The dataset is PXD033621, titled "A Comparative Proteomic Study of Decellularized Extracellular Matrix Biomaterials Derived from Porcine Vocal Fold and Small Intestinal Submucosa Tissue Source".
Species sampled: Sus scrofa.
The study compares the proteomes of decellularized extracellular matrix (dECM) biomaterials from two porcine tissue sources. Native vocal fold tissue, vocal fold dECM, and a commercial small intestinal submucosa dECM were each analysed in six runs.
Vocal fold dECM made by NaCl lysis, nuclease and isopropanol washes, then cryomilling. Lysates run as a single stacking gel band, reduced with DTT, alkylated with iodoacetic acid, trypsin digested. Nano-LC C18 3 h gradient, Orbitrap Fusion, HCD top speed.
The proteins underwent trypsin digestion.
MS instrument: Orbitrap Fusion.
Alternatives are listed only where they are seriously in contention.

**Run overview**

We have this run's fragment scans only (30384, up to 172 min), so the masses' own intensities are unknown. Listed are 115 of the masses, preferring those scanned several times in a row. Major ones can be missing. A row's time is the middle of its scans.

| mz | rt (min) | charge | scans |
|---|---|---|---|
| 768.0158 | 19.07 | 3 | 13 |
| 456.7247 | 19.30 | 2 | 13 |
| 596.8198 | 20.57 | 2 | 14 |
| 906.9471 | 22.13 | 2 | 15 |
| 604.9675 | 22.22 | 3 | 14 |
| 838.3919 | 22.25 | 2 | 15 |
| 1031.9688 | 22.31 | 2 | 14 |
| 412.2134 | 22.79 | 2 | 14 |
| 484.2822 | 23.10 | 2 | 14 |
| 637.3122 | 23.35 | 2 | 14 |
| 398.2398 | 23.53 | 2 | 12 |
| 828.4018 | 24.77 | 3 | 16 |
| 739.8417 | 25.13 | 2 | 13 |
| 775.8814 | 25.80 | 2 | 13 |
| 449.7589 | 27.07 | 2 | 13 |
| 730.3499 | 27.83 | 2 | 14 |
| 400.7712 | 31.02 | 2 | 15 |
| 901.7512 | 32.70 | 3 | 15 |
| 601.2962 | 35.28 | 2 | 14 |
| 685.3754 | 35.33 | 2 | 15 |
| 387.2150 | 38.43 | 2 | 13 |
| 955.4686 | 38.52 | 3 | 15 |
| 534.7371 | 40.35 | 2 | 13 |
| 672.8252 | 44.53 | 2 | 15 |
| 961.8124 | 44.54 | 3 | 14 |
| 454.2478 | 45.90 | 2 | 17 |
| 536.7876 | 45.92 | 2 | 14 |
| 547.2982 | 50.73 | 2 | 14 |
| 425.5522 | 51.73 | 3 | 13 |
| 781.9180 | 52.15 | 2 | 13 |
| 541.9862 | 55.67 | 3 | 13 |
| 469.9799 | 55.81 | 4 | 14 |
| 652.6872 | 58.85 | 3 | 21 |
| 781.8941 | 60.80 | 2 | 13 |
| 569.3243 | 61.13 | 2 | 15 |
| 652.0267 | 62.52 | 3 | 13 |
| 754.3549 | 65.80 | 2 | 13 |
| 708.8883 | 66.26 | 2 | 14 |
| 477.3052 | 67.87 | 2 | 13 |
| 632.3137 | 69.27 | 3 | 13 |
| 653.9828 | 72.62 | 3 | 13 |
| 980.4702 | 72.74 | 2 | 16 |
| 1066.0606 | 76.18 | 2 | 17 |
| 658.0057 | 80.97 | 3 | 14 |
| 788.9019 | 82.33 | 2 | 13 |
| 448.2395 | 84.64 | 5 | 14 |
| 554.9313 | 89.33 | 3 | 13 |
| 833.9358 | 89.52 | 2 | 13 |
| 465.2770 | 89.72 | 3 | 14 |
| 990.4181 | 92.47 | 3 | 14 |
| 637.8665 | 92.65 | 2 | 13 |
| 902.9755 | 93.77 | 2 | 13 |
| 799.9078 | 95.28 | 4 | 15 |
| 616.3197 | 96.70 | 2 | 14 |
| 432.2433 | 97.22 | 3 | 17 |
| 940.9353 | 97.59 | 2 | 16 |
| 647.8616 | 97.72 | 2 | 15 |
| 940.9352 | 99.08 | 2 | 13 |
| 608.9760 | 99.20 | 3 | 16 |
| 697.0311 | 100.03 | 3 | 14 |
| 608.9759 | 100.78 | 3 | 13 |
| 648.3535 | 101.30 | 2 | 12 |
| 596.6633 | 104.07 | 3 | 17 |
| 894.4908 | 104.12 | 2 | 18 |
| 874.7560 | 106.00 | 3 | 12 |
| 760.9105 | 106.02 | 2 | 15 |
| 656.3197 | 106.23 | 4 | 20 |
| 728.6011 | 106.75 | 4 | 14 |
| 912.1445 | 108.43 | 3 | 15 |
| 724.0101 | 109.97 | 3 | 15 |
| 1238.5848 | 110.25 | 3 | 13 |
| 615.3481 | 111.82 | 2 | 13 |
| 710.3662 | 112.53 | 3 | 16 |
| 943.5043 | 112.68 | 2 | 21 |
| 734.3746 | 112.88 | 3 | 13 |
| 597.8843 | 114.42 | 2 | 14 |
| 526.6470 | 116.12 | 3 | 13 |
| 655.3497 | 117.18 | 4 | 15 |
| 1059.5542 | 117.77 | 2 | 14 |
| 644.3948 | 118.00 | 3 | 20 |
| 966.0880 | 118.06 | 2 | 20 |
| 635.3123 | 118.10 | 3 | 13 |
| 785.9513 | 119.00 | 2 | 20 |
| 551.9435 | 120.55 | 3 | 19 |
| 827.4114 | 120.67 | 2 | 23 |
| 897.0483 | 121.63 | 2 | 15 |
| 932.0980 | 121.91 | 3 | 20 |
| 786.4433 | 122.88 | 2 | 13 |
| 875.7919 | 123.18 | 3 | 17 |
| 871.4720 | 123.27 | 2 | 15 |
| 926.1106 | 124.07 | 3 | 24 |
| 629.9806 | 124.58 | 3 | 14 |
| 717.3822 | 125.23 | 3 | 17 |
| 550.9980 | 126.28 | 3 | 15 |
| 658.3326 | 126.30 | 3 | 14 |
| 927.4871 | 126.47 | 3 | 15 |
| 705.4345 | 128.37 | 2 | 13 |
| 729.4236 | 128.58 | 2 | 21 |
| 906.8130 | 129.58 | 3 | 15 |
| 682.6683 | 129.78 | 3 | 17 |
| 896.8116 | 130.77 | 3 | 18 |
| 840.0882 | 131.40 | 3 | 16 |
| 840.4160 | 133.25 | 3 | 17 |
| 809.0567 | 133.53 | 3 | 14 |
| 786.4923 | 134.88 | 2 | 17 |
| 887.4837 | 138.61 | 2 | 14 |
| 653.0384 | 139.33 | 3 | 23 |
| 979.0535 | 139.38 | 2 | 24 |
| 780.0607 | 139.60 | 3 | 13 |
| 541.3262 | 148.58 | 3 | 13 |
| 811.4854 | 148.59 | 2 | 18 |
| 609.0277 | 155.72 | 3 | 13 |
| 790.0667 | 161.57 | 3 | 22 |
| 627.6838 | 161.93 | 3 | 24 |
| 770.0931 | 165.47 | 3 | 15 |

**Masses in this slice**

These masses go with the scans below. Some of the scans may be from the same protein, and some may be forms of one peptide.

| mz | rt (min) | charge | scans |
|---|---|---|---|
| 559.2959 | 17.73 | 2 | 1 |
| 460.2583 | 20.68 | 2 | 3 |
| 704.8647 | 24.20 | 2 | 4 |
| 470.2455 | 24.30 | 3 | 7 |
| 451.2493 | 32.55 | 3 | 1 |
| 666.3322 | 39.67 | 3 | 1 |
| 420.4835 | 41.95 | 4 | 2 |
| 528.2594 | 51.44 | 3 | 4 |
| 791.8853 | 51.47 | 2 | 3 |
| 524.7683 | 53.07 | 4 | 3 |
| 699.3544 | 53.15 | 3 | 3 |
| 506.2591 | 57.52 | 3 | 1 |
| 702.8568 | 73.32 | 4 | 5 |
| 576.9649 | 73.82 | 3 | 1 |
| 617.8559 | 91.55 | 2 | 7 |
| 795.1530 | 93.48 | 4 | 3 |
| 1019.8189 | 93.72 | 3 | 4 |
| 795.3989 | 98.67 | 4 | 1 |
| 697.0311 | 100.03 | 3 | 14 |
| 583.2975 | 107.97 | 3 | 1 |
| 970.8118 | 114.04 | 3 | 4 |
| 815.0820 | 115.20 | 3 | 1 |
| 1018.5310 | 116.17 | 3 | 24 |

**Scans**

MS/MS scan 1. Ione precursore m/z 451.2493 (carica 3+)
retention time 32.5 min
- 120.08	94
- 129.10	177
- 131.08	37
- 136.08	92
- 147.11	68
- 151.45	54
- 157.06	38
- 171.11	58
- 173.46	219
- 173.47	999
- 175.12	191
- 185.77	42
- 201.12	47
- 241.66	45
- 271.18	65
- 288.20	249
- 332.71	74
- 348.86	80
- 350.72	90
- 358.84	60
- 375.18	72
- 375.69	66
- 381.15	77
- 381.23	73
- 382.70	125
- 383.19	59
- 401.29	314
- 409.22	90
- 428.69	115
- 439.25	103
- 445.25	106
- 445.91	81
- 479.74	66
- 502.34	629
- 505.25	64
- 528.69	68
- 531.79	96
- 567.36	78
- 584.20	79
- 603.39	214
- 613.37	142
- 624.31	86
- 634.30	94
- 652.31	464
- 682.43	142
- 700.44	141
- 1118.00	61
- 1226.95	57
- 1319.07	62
What each peak is:
a2: 131.08
y1: 175.12
internal SL: 201.12
y2-NH3: 271.18
y2: 288.20
y6²⁺: 350.72
internal HGGE: 381.15
a4: 381.23
y3: 401.29
b4: 409.22
p-H2O³⁺: 445.25
y4: 502.34
b6-H2O: 505.25
y10-H2O²⁺: 531.79
y5: 603.39
a7: 624.31
b7-H2O: 634.30
b7: 652.31
y6-H2O: 682.43
y6: 700.44
Peptide matches:
  ASLHGGEPTTILR (confidence 0.99)

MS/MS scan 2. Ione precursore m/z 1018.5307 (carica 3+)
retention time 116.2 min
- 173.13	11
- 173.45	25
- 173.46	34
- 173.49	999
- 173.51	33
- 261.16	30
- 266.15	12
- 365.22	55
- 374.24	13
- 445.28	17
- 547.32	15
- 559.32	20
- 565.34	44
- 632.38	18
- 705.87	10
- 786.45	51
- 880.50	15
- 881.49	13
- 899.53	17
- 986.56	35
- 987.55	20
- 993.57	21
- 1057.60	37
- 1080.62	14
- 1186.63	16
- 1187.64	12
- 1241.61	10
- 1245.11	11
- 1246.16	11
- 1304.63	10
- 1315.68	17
What each peak is:
a2: 173.13
y2: 261.16
internal PPA: 266.15
internal VPPA: 365.22
y3: 374.24
y4: 445.28
b6-H2O: 547.32
y5: 559.32
b6: 565.34
y7: 786.45
y8: 899.53
y9: 986.56
y10: 1057.60
b11: 1080.62
y11: 1186.63
y12: 1315.68
Peptide matches:
  TVPPAVPGITFLSGGQSEEEASINLNAINK (confidence 0.90)

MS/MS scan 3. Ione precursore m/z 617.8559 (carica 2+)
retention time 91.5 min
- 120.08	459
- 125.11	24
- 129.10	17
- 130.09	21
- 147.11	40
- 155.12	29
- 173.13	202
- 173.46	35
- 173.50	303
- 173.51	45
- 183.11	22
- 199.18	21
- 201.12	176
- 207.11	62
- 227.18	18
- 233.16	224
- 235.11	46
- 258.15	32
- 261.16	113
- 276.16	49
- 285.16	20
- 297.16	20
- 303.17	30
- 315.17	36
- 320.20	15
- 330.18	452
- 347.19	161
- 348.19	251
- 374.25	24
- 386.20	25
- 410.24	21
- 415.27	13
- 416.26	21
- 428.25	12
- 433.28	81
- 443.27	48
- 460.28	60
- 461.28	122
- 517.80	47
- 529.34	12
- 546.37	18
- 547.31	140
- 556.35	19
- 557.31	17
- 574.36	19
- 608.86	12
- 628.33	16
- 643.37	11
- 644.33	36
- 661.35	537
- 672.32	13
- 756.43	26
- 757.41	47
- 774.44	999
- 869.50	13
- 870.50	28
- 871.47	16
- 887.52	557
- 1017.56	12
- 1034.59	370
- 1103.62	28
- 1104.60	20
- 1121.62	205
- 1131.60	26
What each peak is:
immonium F: 120.08
y1-H2O: 129.10
y1-NH3: 130.09
y1: 147.11
a2: 173.13
b2-H2O: 183.11
internal LL-CO: 199.18
b2: 201.12
internal SF-CO: 207.11
internal LL: 227.18
internal FL-CO: 233.16
internal SF: 235.11
y2-H2O: 258.15
internal FL: 261.16
y2: 276.16
internal LNS-H2O: 297.16
internal LNS: 315.17
a3: 320.20
b3-H2O: 330.18
y3: 347.19
b3: 348.19
internal FLL: 374.25
internal NSIA: 386.20
internal LLNS: 428.25
a4: 433.28
b4-H2O: 443.27
y4: 460.28
b4: 461.28
y9²⁺: 517.80
a5: 546.37
y5: 547.31
b5-H2O: 556.35
b5: 574.36
p-H2O²⁺: 608.86
y6-NH3: 644.33
y6: 661.35
y7-H2O: 756.43
y7: 774.44
y8-H2O: 869.50
y8: 887.52
y9-NH3: 1017.56
y9: 1034.59
y10-H2O: 1103.62
y10-NH3: 1104.60
y10: 1121.62
Peptide matches:
  LSFLLNSIAEK (confidence 0.99)

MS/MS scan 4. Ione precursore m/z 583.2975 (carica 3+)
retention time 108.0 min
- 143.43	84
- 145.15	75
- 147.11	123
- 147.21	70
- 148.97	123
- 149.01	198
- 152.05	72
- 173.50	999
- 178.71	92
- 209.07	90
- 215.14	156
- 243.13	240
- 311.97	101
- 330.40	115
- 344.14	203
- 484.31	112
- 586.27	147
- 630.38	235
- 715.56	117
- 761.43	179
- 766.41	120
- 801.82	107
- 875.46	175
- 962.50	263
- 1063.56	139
What each peak is:
y1: 147.11
a2: 215.14
b2: 243.13
y4-NH3: 484.31
b5: 586.27
y5: 630.38
y6: 761.43
y7: 875.46
y8: 962.50
y9: 1063.56
Peptide matches:
  LELDDVTSNMEQIIK (confidence 0.99)

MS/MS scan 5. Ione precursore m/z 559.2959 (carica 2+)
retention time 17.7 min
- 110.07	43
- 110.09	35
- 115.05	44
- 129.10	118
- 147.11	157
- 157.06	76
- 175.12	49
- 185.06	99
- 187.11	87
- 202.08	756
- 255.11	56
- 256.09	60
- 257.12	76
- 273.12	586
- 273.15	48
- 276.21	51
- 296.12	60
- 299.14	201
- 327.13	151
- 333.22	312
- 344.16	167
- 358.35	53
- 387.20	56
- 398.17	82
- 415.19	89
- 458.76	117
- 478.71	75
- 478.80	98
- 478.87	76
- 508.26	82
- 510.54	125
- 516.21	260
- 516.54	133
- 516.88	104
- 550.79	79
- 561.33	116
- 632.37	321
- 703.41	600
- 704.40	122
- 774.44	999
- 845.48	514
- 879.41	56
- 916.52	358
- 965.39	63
What each peak is:
y1-H2O: 129.10
y1: 147.11
b2-NH3: 185.06
b2: 202.08
b3-H2O: 255.11
b3-NH3: 256.09
internal NAA: 257.12
b3: 273.12
b4-NH3: 327.13
y2: 333.22
b4: 344.16
a5: 387.20
b5-NH3: 398.17
b5: 415.19
y9²⁺: 458.76
p-NH3²⁺: 550.79
y4: 561.33
y5: 632.37
y6: 703.41
y7: 774.44
y8: 845.48
y9: 916.52
Peptide matches:
  SNAAAAALDK[Carboxymethyl]K (confidence 0.75)

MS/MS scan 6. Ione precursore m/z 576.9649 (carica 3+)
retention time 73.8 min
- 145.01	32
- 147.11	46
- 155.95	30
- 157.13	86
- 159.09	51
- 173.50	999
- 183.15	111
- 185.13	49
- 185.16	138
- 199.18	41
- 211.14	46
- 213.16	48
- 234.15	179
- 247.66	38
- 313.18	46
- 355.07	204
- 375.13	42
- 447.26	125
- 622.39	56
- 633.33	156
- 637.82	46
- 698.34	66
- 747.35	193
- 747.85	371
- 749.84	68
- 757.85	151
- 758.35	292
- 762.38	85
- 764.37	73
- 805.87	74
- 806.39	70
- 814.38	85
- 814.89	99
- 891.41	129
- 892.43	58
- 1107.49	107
What each peak is:
y1: 147.11
a2: 157.13
immonium W: 159.09
b2: 185.13
b3: 313.18
y4: 447.26
b6: 622.39
y5: 633.33
y6: 762.38
y13-NH3²⁺: 764.37
y7: 891.41
y9: 1107.49
Peptide matches:
  ALQPIVSEEEWAQTK (confidence 0.99)

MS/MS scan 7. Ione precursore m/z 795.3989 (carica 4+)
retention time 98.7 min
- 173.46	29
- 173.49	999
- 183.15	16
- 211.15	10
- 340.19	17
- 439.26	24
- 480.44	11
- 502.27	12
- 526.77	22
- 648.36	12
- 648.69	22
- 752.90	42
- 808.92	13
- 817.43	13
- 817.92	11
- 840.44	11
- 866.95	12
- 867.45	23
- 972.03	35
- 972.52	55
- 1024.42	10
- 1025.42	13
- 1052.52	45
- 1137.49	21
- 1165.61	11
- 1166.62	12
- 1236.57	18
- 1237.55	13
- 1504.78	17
What each peak is:
y13³⁺: 502.27
y9²⁺: 526.77
y17³⁺: 648.36
y17³⁺ M+1: 648.69
y13²⁺: 752.90
y14-NH3²⁺: 808.92
y14²⁺: 817.43
y7: 840.44
y15²⁺: 866.95
y15²⁺ M+1: 867.45
y17²⁺: 972.03
y17²⁺ M+1: 972.52
b9: 1024.42
b9 M+1: 1025.42
y9: 1052.52
b10: 1137.49
y10: 1165.61
y10 M+1: 1166.62
b11: 1236.57
y13: 1504.78
Peptide matches:
  YASIC[Carboxymethyl]QQN[Deamidated]GIVPIVEPEILPDGDHDLKR (confidence 0.85)

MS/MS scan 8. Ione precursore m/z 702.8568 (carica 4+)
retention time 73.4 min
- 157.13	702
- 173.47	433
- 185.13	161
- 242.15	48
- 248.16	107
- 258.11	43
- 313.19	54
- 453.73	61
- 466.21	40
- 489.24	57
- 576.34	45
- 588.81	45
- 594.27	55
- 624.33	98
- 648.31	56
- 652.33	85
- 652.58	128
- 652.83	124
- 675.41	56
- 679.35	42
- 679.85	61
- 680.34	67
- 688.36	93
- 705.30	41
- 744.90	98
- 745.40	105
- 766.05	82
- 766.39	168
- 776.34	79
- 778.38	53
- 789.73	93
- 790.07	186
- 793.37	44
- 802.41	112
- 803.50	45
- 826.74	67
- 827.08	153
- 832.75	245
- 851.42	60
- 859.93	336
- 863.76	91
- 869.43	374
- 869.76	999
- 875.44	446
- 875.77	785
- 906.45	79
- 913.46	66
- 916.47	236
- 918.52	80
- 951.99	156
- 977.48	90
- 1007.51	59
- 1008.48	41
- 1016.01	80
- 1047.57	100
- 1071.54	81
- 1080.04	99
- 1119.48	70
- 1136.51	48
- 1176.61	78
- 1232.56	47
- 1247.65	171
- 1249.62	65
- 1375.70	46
What each peak is:
a2: 157.13
b2: 185.13
internal LQ: 242.15
y2: 248.16
internal QE: 258.11
b3: 313.19
b8²⁺: 453.73
internal QEAH: 466.21
b9²⁺: 489.24
y5: 576.34
y10²⁺: 588.81
y11²⁺: 624.33
y6: 675.41
y12-H2O²⁺: 679.35
y12-NH3²⁺: 679.85
y12²⁺: 688.36
y13²⁺: 744.90
y13²⁺ M+1: 745.40
y20³⁺: 766.05
y20³⁺ M+1: 766.39
b7: 778.38
y21³⁺: 789.73
y21³⁺ M+1: 790.07
y14²⁺: 802.41
y7: 803.50
y22³⁺: 832.75
y15-NH3²⁺: 851.42
y15²⁺: 859.93
y23³⁺: 875.44
y23³⁺ M+1: 875.77
b8: 906.45
y16²⁺: 916.47
y8: 918.52
y17²⁺: 951.99
b9: 977.48
y18-NH3²⁺: 1007.51
y18²⁺: 1016.01
y9: 1047.57
y19-NH3²⁺: 1071.54
y19²⁺: 1080.04
y10: 1176.61
y11: 1247.65
y12: 1375.70
Peptide matches:
  ALQEAHQQALDDLQAEEDKVNTLTK (confidence 0.99)

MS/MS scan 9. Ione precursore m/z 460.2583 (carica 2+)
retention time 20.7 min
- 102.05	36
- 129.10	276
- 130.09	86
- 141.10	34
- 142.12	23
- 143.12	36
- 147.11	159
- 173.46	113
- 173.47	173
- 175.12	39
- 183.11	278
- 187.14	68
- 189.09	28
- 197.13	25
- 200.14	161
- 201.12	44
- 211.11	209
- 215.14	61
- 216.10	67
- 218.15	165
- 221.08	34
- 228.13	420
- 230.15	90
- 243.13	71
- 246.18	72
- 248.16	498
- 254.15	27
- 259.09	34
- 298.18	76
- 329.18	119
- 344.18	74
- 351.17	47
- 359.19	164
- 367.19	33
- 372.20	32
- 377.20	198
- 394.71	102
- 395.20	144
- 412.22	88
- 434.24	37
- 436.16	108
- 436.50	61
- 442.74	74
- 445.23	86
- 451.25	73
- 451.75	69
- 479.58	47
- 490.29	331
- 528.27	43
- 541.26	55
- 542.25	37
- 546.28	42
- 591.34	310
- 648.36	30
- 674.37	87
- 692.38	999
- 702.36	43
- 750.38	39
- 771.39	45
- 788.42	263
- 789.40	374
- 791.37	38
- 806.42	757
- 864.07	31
What each peak is:
immonium E: 102.05
y1-H2O: 129.10
y1-NH3: 130.09
y1: 147.11
internal TL-CO: 187.14
internal TL-H2O: 197.13
a2: 200.14
b2-NH3: 211.11
internal TL: 215.14
internal NT: 216.10
b2: 228.13
y2-H2O: 230.15
internal LE: 243.13
y2: 248.16
b3: 329.18
internal TLE: 344.18
y3-H2O: 359.19
y3: 377.20
y7-H2O²⁺: 394.71
y7-NH3²⁺: 395.20
b4-H2O: 412.22
internal TTLE: 445.23
p-H2O²⁺: 451.25
p-NH3²⁺: 451.75
y4: 490.29
y5: 591.34
y6-H2O: 674.37
y6: 692.38
y7-H2O: 788.42
y7-NH3: 789.40
y7: 806.42
Peptide matches:
  INTTLETK (confidence 0.99)

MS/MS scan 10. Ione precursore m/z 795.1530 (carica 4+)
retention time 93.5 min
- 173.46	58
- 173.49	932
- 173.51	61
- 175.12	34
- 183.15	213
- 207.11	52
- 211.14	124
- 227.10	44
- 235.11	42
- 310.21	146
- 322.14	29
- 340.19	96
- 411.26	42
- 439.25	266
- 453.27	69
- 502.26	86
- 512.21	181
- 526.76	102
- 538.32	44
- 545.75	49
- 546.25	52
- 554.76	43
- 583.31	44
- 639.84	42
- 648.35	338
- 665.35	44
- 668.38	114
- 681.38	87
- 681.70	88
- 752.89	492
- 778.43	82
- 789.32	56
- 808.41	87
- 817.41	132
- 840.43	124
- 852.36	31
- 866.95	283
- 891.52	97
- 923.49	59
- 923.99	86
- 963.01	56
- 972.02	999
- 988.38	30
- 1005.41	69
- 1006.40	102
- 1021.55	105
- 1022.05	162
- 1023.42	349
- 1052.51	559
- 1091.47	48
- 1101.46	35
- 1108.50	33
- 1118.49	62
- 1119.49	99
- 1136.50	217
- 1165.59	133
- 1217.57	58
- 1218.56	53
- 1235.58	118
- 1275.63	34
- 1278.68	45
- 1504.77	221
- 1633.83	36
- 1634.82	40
Against scan 7, the neutral mass is about 0.98 Da lighter. Recurring here: scan 7's y10, y13, y13²⁺, y13³⁺, y14²⁺, y15²⁺, y17²⁺ and y17³⁺. Shifted by that mass: that scan's b9 to 1023.42, b10 to 1136.50, b11 to 1235.58.
What each peak is:
y1: 175.12
internal PI-CO: 183.15
a2: 207.11
internal PI: 211.14
internal EP: 227.10
b2: 235.11
internal IVP: 310.21
b3: 322.14
internal PEI: 340.19
internal PIVE: 439.25
internal PEIL: 453.27
y13³⁺: 502.26
y9²⁺: 526.76
y10²⁺: 583.31
y11²⁺: 639.84
y17³⁺: 648.35
internal PIVEPE: 665.35
y5: 668.38
y18³⁺: 681.38
y13²⁺: 752.89
y14-H2O²⁺: 808.41
y14²⁺: 817.41
y7: 840.43
b7: 852.36
y15²⁺: 866.95
y16²⁺: 923.49
y16²⁺ M+1: 923.99
y17-H2O²⁺: 963.01
y17²⁺: 972.02
b9-H2O: 1005.41
b9-NH3: 1006.40
y18²⁺: 1021.55
y18²⁺ M+1: 1022.05
b9: 1023.42
y9: 1052.51
a10: 1108.50
b10-H2O: 1118.49
b10-NH3: 1119.49
b10: 1136.50
y10: 1165.59
b11-H2O: 1217.57
b11-NH3: 1218.56
b11: 1235.58
y11: 1278.68
y13: 1504.77
y14: 1633.83
y14 M+1: 1634.82
Peptide matches:
  YASIC[Carboxymethyl]QQNGIVPIVEPEILPDGDHDLKR (confidence 0.99)

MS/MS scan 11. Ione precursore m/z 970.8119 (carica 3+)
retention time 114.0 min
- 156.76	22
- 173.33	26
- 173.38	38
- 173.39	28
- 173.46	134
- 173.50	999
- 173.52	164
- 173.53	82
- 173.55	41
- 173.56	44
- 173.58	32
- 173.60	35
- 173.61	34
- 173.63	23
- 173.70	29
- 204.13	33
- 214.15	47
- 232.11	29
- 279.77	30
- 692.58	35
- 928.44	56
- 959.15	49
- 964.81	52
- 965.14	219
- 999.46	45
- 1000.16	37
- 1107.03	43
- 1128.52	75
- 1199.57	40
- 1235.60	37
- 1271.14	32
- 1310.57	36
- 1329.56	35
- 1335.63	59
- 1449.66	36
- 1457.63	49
What each peak is:
y2: 204.13
a2: 214.15
y8: 928.44
p-H2O³⁺: 964.81
p-NH3³⁺: 965.14
y9: 999.46
y10: 1128.52
y11: 1199.57
y12-H2O: 1310.57
y13: 1457.63
Peptide matches:
  QLEAEKLELQSALEEAEASLEHEEGK (confidence 0.60)

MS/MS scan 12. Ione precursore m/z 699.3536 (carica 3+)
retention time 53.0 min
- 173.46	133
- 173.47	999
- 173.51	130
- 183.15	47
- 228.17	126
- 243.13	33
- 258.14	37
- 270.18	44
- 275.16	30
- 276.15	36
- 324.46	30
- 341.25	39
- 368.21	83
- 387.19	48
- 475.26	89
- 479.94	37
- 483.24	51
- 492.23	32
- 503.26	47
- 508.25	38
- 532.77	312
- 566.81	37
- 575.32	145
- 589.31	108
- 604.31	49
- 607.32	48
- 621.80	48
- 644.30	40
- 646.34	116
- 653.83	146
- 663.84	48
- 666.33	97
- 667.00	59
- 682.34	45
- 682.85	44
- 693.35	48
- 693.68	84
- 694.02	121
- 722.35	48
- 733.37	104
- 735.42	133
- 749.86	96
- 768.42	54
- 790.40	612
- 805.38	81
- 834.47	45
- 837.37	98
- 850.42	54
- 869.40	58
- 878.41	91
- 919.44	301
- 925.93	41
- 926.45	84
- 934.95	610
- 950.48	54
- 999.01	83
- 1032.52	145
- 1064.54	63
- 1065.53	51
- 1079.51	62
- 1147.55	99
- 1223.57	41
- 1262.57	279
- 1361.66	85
What each peak is:
b2: 228.17
internal LE: 243.13
y2-H2O: 258.14
y2: 276.15
b3: 341.25
b6²⁺: 368.21
y3-NH3: 387.19
b8²⁺: 475.26
y9-NH3²⁺: 508.25
b9²⁺: 532.77
b10²⁺: 589.31
y5: 646.34
b11²⁺: 653.83
y17³⁺: 666.33
b12²⁺: 682.34
p-H2O³⁺: 693.35
p-NH3³⁺: 693.68
p-NH3³⁺ M+1: 694.02
y6: 733.37
b6: 735.42
y13²⁺: 749.86
y7: 790.40
y14-NH3²⁺: 805.38
b7: 834.47
y15-H2O²⁺: 869.40
y15²⁺: 878.41
y8: 919.44
y16-H2O²⁺: 925.93
y16-NH3²⁺: 926.45
y16²⁺: 934.95
y17²⁺: 999.01
y9: 1032.52
b9: 1064.54
y10: 1147.55
y11: 1262.57
y12: 1361.66
Peptide matches:
  VKLEQHVDDLEGSLEQEK (confidence 0.99)

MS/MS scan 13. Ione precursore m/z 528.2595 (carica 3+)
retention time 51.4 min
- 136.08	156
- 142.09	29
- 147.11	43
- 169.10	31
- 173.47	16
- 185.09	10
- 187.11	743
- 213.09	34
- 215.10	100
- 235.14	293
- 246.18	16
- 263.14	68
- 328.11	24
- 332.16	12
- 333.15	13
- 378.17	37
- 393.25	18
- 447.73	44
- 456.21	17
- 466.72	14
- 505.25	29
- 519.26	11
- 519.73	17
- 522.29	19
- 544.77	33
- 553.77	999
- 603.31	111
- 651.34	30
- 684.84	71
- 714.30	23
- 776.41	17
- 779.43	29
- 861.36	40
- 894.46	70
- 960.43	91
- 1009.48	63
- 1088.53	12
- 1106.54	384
What each peak is:
immonium Y: 136.08
y1: 147.11
internal PD-CO: 185.09
a2: 187.11
internal PD: 213.09
b2: 215.10
internal VY-CO: 235.14
y2: 246.18
internal VY: 263.14
internal PDD: 328.11
b3: 378.17
y3: 393.25
y7²⁺: 447.73
internal PDDK: 456.21
b8²⁺: 466.72
y8²⁺: 505.25
y4: 522.29
y9-H2O²⁺: 544.77
y9²⁺: 553.77
y10²⁺: 603.31
y5: 651.34
y11²⁺: 684.84
internal PDDKEE: 714.30
y6: 779.43
y7: 894.46
y8: 1009.48
y9-H2O: 1088.53
y9: 1106.54
Peptide matches:
  DVYVPDDKEEFVK (confidence 0.99)

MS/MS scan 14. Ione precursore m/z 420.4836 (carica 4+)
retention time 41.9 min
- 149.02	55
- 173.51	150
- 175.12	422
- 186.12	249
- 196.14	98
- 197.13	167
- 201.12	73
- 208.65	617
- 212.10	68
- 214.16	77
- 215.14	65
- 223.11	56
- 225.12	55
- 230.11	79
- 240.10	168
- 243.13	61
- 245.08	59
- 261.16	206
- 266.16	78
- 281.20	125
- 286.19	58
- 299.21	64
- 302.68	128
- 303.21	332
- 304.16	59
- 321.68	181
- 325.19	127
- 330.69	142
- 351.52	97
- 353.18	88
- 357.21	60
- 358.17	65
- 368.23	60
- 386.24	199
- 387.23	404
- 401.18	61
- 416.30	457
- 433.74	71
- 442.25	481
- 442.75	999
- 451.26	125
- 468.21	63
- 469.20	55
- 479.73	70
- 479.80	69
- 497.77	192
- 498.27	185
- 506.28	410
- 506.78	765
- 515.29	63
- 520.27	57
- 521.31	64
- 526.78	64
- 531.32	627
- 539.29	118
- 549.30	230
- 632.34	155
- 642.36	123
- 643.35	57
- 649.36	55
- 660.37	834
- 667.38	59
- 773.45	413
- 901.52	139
What each peak is:
y1: 175.12
b2: 186.12
internal LS: 201.12
y3²⁺: 208.65
internal LE-CO: 215.14
internal LE-H2O: 225.12
internal LE: 243.13
internal ED: 245.08
y4²⁺: 266.16
b3-H2O: 281.20
y2-NH3: 286.19
b3: 299.21
y2: 303.21
y5-H2O²⁺: 321.68
y5²⁺: 330.69
internal DLK: 357.21
b4-H2O: 368.23
b4: 386.24
y6²⁺: 387.23
y3: 416.30
y7-H2O²⁺: 442.25
y7-NH3²⁺: 442.75
y7²⁺: 451.26
y8-H2O²⁺: 506.28
y8-NH3²⁺: 506.78
y8²⁺: 515.29
a5: 521.31
y4: 531.32
b5: 549.30
b6-H2O: 632.34
y5-H2O: 642.36
y5-NH3: 643.35
y5: 660.37
y6: 773.45
y7: 901.52
Peptide matches:
  GKLSYTQQLEDLKR (confidence 0.99)

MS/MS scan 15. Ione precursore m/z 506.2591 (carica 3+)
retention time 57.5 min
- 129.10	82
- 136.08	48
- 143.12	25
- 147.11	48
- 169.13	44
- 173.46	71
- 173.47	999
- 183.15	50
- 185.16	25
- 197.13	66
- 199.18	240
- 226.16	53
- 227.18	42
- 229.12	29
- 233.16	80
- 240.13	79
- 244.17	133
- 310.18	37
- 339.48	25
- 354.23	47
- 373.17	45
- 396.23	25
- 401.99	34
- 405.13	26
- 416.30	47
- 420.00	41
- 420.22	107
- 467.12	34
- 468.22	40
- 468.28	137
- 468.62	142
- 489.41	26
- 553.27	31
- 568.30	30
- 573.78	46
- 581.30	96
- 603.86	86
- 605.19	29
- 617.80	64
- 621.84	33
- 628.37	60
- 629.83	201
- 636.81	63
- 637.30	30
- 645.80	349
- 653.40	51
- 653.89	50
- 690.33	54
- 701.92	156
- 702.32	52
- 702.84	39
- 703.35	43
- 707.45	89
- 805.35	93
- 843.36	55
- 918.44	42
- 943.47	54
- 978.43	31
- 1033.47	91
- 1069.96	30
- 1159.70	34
What each peak is:
y1-H2O: 129.10
immonium Y: 136.08
y1: 147.11
a2: 199.18
b2: 227.18
y2: 310.18
internal GSLD: 373.17
y4: 553.27
y9²⁺: 573.78
y11-H2O²⁺: 636.81
y11-NH3²⁺: 637.30
y11²⁺: 645.80
y5: 690.33
y6: 805.35
y7: 918.44
y8: 1033.47
Peptide matches:
  LLGSLDIDHN[Deamidated]QYK (confidence 0.90)
  LLGSLDIDHNQ[Deamidated]YK (confidence 0.10)

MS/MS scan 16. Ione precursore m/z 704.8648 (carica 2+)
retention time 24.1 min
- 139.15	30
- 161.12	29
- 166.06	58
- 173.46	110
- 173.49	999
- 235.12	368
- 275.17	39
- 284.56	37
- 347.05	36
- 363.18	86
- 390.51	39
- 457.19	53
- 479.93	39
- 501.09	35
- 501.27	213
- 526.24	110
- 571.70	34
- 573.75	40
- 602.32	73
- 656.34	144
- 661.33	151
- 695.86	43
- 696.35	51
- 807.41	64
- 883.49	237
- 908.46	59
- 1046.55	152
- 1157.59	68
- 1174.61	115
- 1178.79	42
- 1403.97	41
What each peak is:
b2: 235.12
y2: 275.17
b3: 363.18
y4: 501.27
b4: 526.24
y5: 602.32
y11²⁺: 656.34
p-H2O²⁺: 695.86
p-NH3²⁺: 696.35
b7: 807.41
y8: 883.49
b8: 908.46
y9: 1046.55
y10-NH3: 1157.59
y10: 1174.61
Peptide matches:
  PHQYPALTPEQK (confidence 0.99)

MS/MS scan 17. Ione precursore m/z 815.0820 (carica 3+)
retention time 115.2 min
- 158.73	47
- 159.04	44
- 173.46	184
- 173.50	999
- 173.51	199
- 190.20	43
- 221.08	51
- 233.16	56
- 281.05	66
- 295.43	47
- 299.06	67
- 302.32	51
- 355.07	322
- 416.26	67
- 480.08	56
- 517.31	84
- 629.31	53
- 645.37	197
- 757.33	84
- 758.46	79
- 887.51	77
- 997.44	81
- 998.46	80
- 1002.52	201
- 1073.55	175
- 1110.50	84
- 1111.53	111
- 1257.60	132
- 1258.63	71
What each peak is:
y4: 416.26
y5: 517.31
b10²⁺: 629.31
y6: 645.37
y7: 758.46
y8: 887.51
b8: 997.44
y9: 1002.52
y10: 1073.55
b9: 1110.50
b10: 1257.60
Peptide matches:
  ELC[Carboxymethyl]TQHQVLFIADEIQTGLAR (confidence 0.99)

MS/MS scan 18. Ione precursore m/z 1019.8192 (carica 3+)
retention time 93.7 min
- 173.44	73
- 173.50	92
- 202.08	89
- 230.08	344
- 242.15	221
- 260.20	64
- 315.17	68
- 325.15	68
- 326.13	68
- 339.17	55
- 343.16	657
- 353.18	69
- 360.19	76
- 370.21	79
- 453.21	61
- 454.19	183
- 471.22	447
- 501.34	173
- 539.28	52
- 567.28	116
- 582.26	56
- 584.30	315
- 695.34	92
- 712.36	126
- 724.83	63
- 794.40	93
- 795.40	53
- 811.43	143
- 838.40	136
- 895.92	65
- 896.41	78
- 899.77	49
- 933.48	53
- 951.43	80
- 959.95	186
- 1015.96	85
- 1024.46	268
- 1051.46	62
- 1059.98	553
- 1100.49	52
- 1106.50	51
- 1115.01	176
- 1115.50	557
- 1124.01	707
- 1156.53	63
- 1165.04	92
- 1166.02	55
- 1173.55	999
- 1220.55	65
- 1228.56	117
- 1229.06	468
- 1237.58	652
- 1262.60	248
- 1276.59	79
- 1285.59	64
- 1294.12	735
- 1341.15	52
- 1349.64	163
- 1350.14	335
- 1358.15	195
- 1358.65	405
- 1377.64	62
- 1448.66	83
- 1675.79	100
What each peak is:
a2: 202.08
b2: 230.08
internal LQ: 242.15
y2: 260.20
a3: 315.17
b3-H2O: 325.15
b3-NH3: 326.13
b3: 343.16
internal QLQ: 370.21
b4-H2O: 453.21
b4-NH3: 454.19
b4: 471.22
y4: 501.34
b5-NH3: 567.28
b5: 584.30
b6-NH3: 695.34
b6: 712.36
y12²⁺: 724.83
b7-NH3: 794.40
b7: 811.43
y14²⁺: 838.40
y15²⁺: 895.92
y7: 933.48
y16-NH3²⁺: 951.43
y16²⁺: 959.95
y17²⁺: 1024.46
y18-NH3²⁺: 1051.46
y18²⁺: 1059.98
y19-H2O²⁺: 1115.01
y19-NH3²⁺: 1115.50
y19²⁺: 1124.01
y20-NH3²⁺: 1165.04
y20²⁺: 1173.55
y21-H2O²⁺: 1228.56
y21-NH3²⁺: 1229.06
y21²⁺: 1237.58
y10: 1262.60
y22²⁺: 1294.12
y23-NH3²⁺: 1349.64
y23-NH3²⁺ M+1: 1350.14
y23²⁺: 1358.15
y23²⁺ M+1: 1358.65
y11: 1377.64
y12: 1448.66
y14: 1675.79
Peptide matches:
  NDLQLQVQAEQDNLADAEERC[Carboxymethyl]DQLIK (confidence 0.99)

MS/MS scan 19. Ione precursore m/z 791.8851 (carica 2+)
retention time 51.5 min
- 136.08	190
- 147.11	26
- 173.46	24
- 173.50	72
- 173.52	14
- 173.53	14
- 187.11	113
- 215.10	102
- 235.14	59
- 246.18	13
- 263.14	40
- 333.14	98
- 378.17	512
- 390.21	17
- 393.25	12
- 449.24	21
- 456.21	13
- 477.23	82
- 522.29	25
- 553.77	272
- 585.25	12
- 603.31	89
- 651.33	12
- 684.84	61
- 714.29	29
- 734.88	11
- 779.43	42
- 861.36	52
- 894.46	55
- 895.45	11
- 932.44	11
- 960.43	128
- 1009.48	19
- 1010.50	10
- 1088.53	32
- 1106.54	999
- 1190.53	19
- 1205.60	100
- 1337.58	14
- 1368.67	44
Same neutral mass as scan 13, at another charge and at about the same time. Recurring here: scan 13's y5, y6, y7, y8, y9, y9²⁺, y10²⁺ and y11²⁺.
What each peak is:
immonium Y: 136.08
y1: 147.11
a2: 187.11
b2: 215.10
internal VY-CO: 235.14
y2: 246.18
internal VY: 263.14
b3: 378.17
y3: 393.25
a4: 449.24
internal PDDK: 456.21
b4: 477.23
y4: 522.29
y9²⁺: 553.77
internal PDDKE: 585.25
y10²⁺: 603.31
y5: 651.33
y11²⁺: 684.84
internal PDDKEE: 714.29
y6: 779.43
y7: 894.46
b8: 932.44
y8: 1009.48
y9-H2O: 1088.53
y9: 1106.54
b10: 1190.53
y10: 1205.60
b11: 1337.58
y11: 1368.67
Peptide matches:
  DVYVPDDKEEFVK (confidence 0.99)

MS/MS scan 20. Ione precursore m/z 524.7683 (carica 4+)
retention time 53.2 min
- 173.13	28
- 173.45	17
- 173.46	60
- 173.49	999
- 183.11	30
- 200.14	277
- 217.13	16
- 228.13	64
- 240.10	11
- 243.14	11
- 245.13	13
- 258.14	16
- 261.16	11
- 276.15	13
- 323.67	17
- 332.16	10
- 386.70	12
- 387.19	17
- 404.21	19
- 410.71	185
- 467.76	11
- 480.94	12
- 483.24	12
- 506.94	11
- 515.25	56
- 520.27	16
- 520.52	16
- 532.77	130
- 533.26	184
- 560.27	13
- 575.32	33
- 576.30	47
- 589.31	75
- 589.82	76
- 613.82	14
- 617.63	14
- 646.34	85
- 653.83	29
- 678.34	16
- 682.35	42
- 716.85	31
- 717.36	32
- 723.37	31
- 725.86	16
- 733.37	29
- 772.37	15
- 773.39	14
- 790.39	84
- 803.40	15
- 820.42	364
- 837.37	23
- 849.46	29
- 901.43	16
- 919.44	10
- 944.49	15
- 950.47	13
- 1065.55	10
The same neutral mass as scan 12, in a different charge state and at about the same time. Recurring here: scan 12's b10²⁺, b11²⁺, b12²⁺, y2, y5, y6, y7 and y8.
What each peak is:
y2-H2O: 258.14
y2: 276.15
y5²⁺: 323.67
y7-H2O²⁺: 386.70
y3-NH3: 387.19
y3: 404.21
y4-H2O: 515.25
p-NH3⁴⁺: 520.52
b9²⁺: 532.77
b10²⁺: 589.31
b10²⁺ M+1: 589.82
y5: 646.34
b11²⁺: 653.83
b12²⁺: 682.35
b13-H2O²⁺: 716.85
b13-H2O²⁺ M+1: 717.36
b13²⁺: 725.86
y6: 733.37
y7: 790.39
y8-H2O: 901.43
y8: 919.44
Peptide matches:
  VKLEQHVDDLEGSLEQEK (confidence 0.90)

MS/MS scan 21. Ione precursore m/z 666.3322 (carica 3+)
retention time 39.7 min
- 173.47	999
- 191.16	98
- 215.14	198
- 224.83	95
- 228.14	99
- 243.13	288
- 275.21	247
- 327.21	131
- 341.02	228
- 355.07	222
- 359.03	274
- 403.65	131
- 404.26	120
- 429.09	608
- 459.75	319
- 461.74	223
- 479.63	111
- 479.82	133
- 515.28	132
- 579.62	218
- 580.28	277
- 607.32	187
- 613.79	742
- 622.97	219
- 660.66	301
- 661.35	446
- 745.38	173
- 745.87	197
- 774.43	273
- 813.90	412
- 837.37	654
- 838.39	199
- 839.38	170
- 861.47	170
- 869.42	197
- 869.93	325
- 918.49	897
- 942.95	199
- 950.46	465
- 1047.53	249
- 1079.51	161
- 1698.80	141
What each peak is:
a2: 215.14
b2: 243.13
y2: 275.21
y3: 404.26
y8²⁺: 459.75
y4-NH3: 515.28
b5: 607.32
p-NH3³⁺: 660.66
y5: 661.35
y13²⁺: 745.38
y6: 774.43
y14²⁺: 813.90
b7: 837.37
y7: 861.47
y15-NH3²⁺: 869.42
y15-NH3²⁺ M+1: 869.93
y8: 918.49
b8: 950.46
y9: 1047.53
b9: 1079.51
Peptide matches:
  LEQHVDDLEGSLEQEKK (confidence 0.99)

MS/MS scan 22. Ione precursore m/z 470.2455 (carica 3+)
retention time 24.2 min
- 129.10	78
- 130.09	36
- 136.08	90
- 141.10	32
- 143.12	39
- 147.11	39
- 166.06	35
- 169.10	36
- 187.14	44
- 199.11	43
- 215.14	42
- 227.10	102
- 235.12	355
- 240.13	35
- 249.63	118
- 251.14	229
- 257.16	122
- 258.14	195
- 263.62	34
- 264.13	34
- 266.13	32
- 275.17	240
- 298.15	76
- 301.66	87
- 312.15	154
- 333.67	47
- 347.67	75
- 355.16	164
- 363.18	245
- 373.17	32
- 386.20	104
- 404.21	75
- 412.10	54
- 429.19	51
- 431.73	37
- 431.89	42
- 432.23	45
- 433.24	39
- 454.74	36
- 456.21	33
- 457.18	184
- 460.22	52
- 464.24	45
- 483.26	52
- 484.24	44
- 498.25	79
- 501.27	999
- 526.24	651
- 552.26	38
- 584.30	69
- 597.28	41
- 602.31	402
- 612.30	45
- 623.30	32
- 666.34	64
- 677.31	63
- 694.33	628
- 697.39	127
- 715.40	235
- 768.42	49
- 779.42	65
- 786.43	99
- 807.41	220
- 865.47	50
The same neutral mass as scan 16, in a different charge state and at about the same time. Shared peaks include scan 16's b2, b3, b4, b7, y2, y4 and y5.
What each peak is:
y1-H2O: 129.10
y1-NH3: 130.09
immonium Y: 136.08
internal PA-CO: 141.10
y1: 147.11
internal PA: 169.10
internal LT-CO: 187.14
internal TP: 199.11
internal LT: 215.14
internal PE: 227.10
b2: 235.12
y4²⁺: 251.14
y2-H2O: 257.16
y2-NH3: 258.14
b4²⁺: 263.62
internal HQ: 266.13
y2: 275.17
y5²⁺: 301.66
b5²⁺: 312.15
b6²⁺: 347.67
internal PEQ: 355.16
b3: 363.18
y3-H2O: 386.20
y3: 404.21
internal HQY: 429.19
y8-H2O²⁺: 433.24
b8²⁺: 454.74
internal TPEQ: 456.21
p-H2O³⁺: 464.24
y4-H2O: 483.26
y4-NH3: 484.24
a4: 498.25
y4: 501.27
b4: 526.24
y5-H2O: 584.30
y5: 602.31
b5: 623.30
a6: 666.34
b6-NH3: 677.31
b6: 694.33
y6-H2O: 697.39
y6: 715.40
y7-H2O: 768.42
a7: 779.42
y7: 786.43
b7: 807.41
y8-H2O: 865.47
Peptide matches:
  PHQYPALTPEQK (confidence 0.99)

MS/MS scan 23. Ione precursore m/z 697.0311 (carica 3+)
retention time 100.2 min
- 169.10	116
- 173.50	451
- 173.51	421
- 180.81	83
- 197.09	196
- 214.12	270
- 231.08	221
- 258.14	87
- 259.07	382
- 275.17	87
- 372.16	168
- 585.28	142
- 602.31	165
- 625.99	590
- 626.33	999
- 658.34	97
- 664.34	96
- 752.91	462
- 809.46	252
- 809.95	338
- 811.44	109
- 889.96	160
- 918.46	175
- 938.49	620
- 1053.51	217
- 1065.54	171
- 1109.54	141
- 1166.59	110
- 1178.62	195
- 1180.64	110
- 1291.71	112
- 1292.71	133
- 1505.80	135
What each peak is:
b2-NH3: 197.09
b2: 214.12
y2-NH3: 258.14
y2: 275.17
internal PC[Carboxymethyl]I: 372.16
b5: 585.28
y16³⁺: 625.99
y16³⁺ M+1: 626.33
y13²⁺: 752.91
y14²⁺: 809.46
y15²⁺: 889.96
y7: 918.46
y16²⁺: 938.49
y8: 1065.54
y9: 1178.62
y10: 1291.71
y10 M+1: 1292.71
Peptide matches:
  VNPC[Carboxymethyl]IGGVILFHETLYQK (confidence 0.99)

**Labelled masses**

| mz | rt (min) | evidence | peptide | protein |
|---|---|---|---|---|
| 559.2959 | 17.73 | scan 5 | SNAAAAALDK[Carboxymethyl]K (uncertain) | MYH7, if the peptide is right |
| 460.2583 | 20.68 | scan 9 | INTTLETK | MYH7 |
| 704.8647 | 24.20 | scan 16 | PHQYPALTPEQK | ALDOA |
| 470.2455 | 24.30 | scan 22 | PHQYPALTPEQK | ALDOA |
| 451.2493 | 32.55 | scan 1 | ASLHGGEPTTILR | NID1 |
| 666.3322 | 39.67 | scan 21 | LEQHVDDLEGSLEQEKK | MYH7 |
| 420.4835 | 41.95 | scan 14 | GKLSYTQQLEDLKR | a variant or close relative of MYH7 |
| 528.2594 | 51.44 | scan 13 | DVYVPDDKEEFVK | MYH7 |
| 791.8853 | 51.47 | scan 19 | DVYVPDDKEEFVK | MYH7 |
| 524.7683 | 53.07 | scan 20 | VKLEQHVDDLEGSLEQEK | MYH7 |
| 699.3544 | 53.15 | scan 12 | VKLEQHVDDLEGSLEQEK | MYH7 |
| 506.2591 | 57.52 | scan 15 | LLGSLDIDHN[Deamidated]QYK (site uncertain) | MYH7 |
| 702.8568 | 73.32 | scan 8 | ALQEAHQQALDDLQAEEDKVNTLTK | MYH7 |
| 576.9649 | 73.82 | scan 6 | ALQPIVSEEEWAQTK | Carnitine O-acetyltransferase (A0A8D1T612) |
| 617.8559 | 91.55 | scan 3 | LSFLLNSIAEK | BPIFB1 |
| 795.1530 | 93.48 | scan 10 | YASIC[Carboxymethyl]QQNGIVPIVEPEILPDGDHDLKR | ALDOA |
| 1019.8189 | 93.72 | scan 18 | NDLQLQVQAEQDNLADAEERC[Carboxymethyl]DQLIK | MYH7 |
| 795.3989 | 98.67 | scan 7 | YASIC[Carboxymethyl]QQN[Deamidated]GIVPIVEPEILPDGDHDLKR | ALDOA |
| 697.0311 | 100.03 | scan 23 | VNPC[Carboxymethyl]IGGVILFHETLYQK | ALDOA |
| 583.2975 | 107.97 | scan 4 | LELDDVTSNMEQIIK | MYH7 |
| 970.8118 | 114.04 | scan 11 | QLEAEKLELQSALEEAEASLEHEEGK (uncertain) | MYH7, if the peptide is right |
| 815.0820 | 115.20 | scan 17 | ELC[Carboxymethyl]TQHQVLFIADEIQTGLAR | Ornithine aminotransferase (B0LY44) |
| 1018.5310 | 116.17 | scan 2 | TVPPAVPGITFLSGGQSEEEASINLNAINK | ALDOA |

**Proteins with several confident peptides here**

- Scans 2, 7, 10, 16, 22 and 23: 4 peptides of Fructose-bisphosphate aldolase (ALDOA, A0A8D1HN75). These scans cover residues 174-185, 242-259, 346-373 and 432-461 of its 536 residues.
- Scans 4, 8, 9, 12, 13, 14, 15, 18, 19, 20 and 21: 9 peptides of Myosin-7 (MYH7, P79293) or of its close relatives. Scans 5 and 11 may belong here too.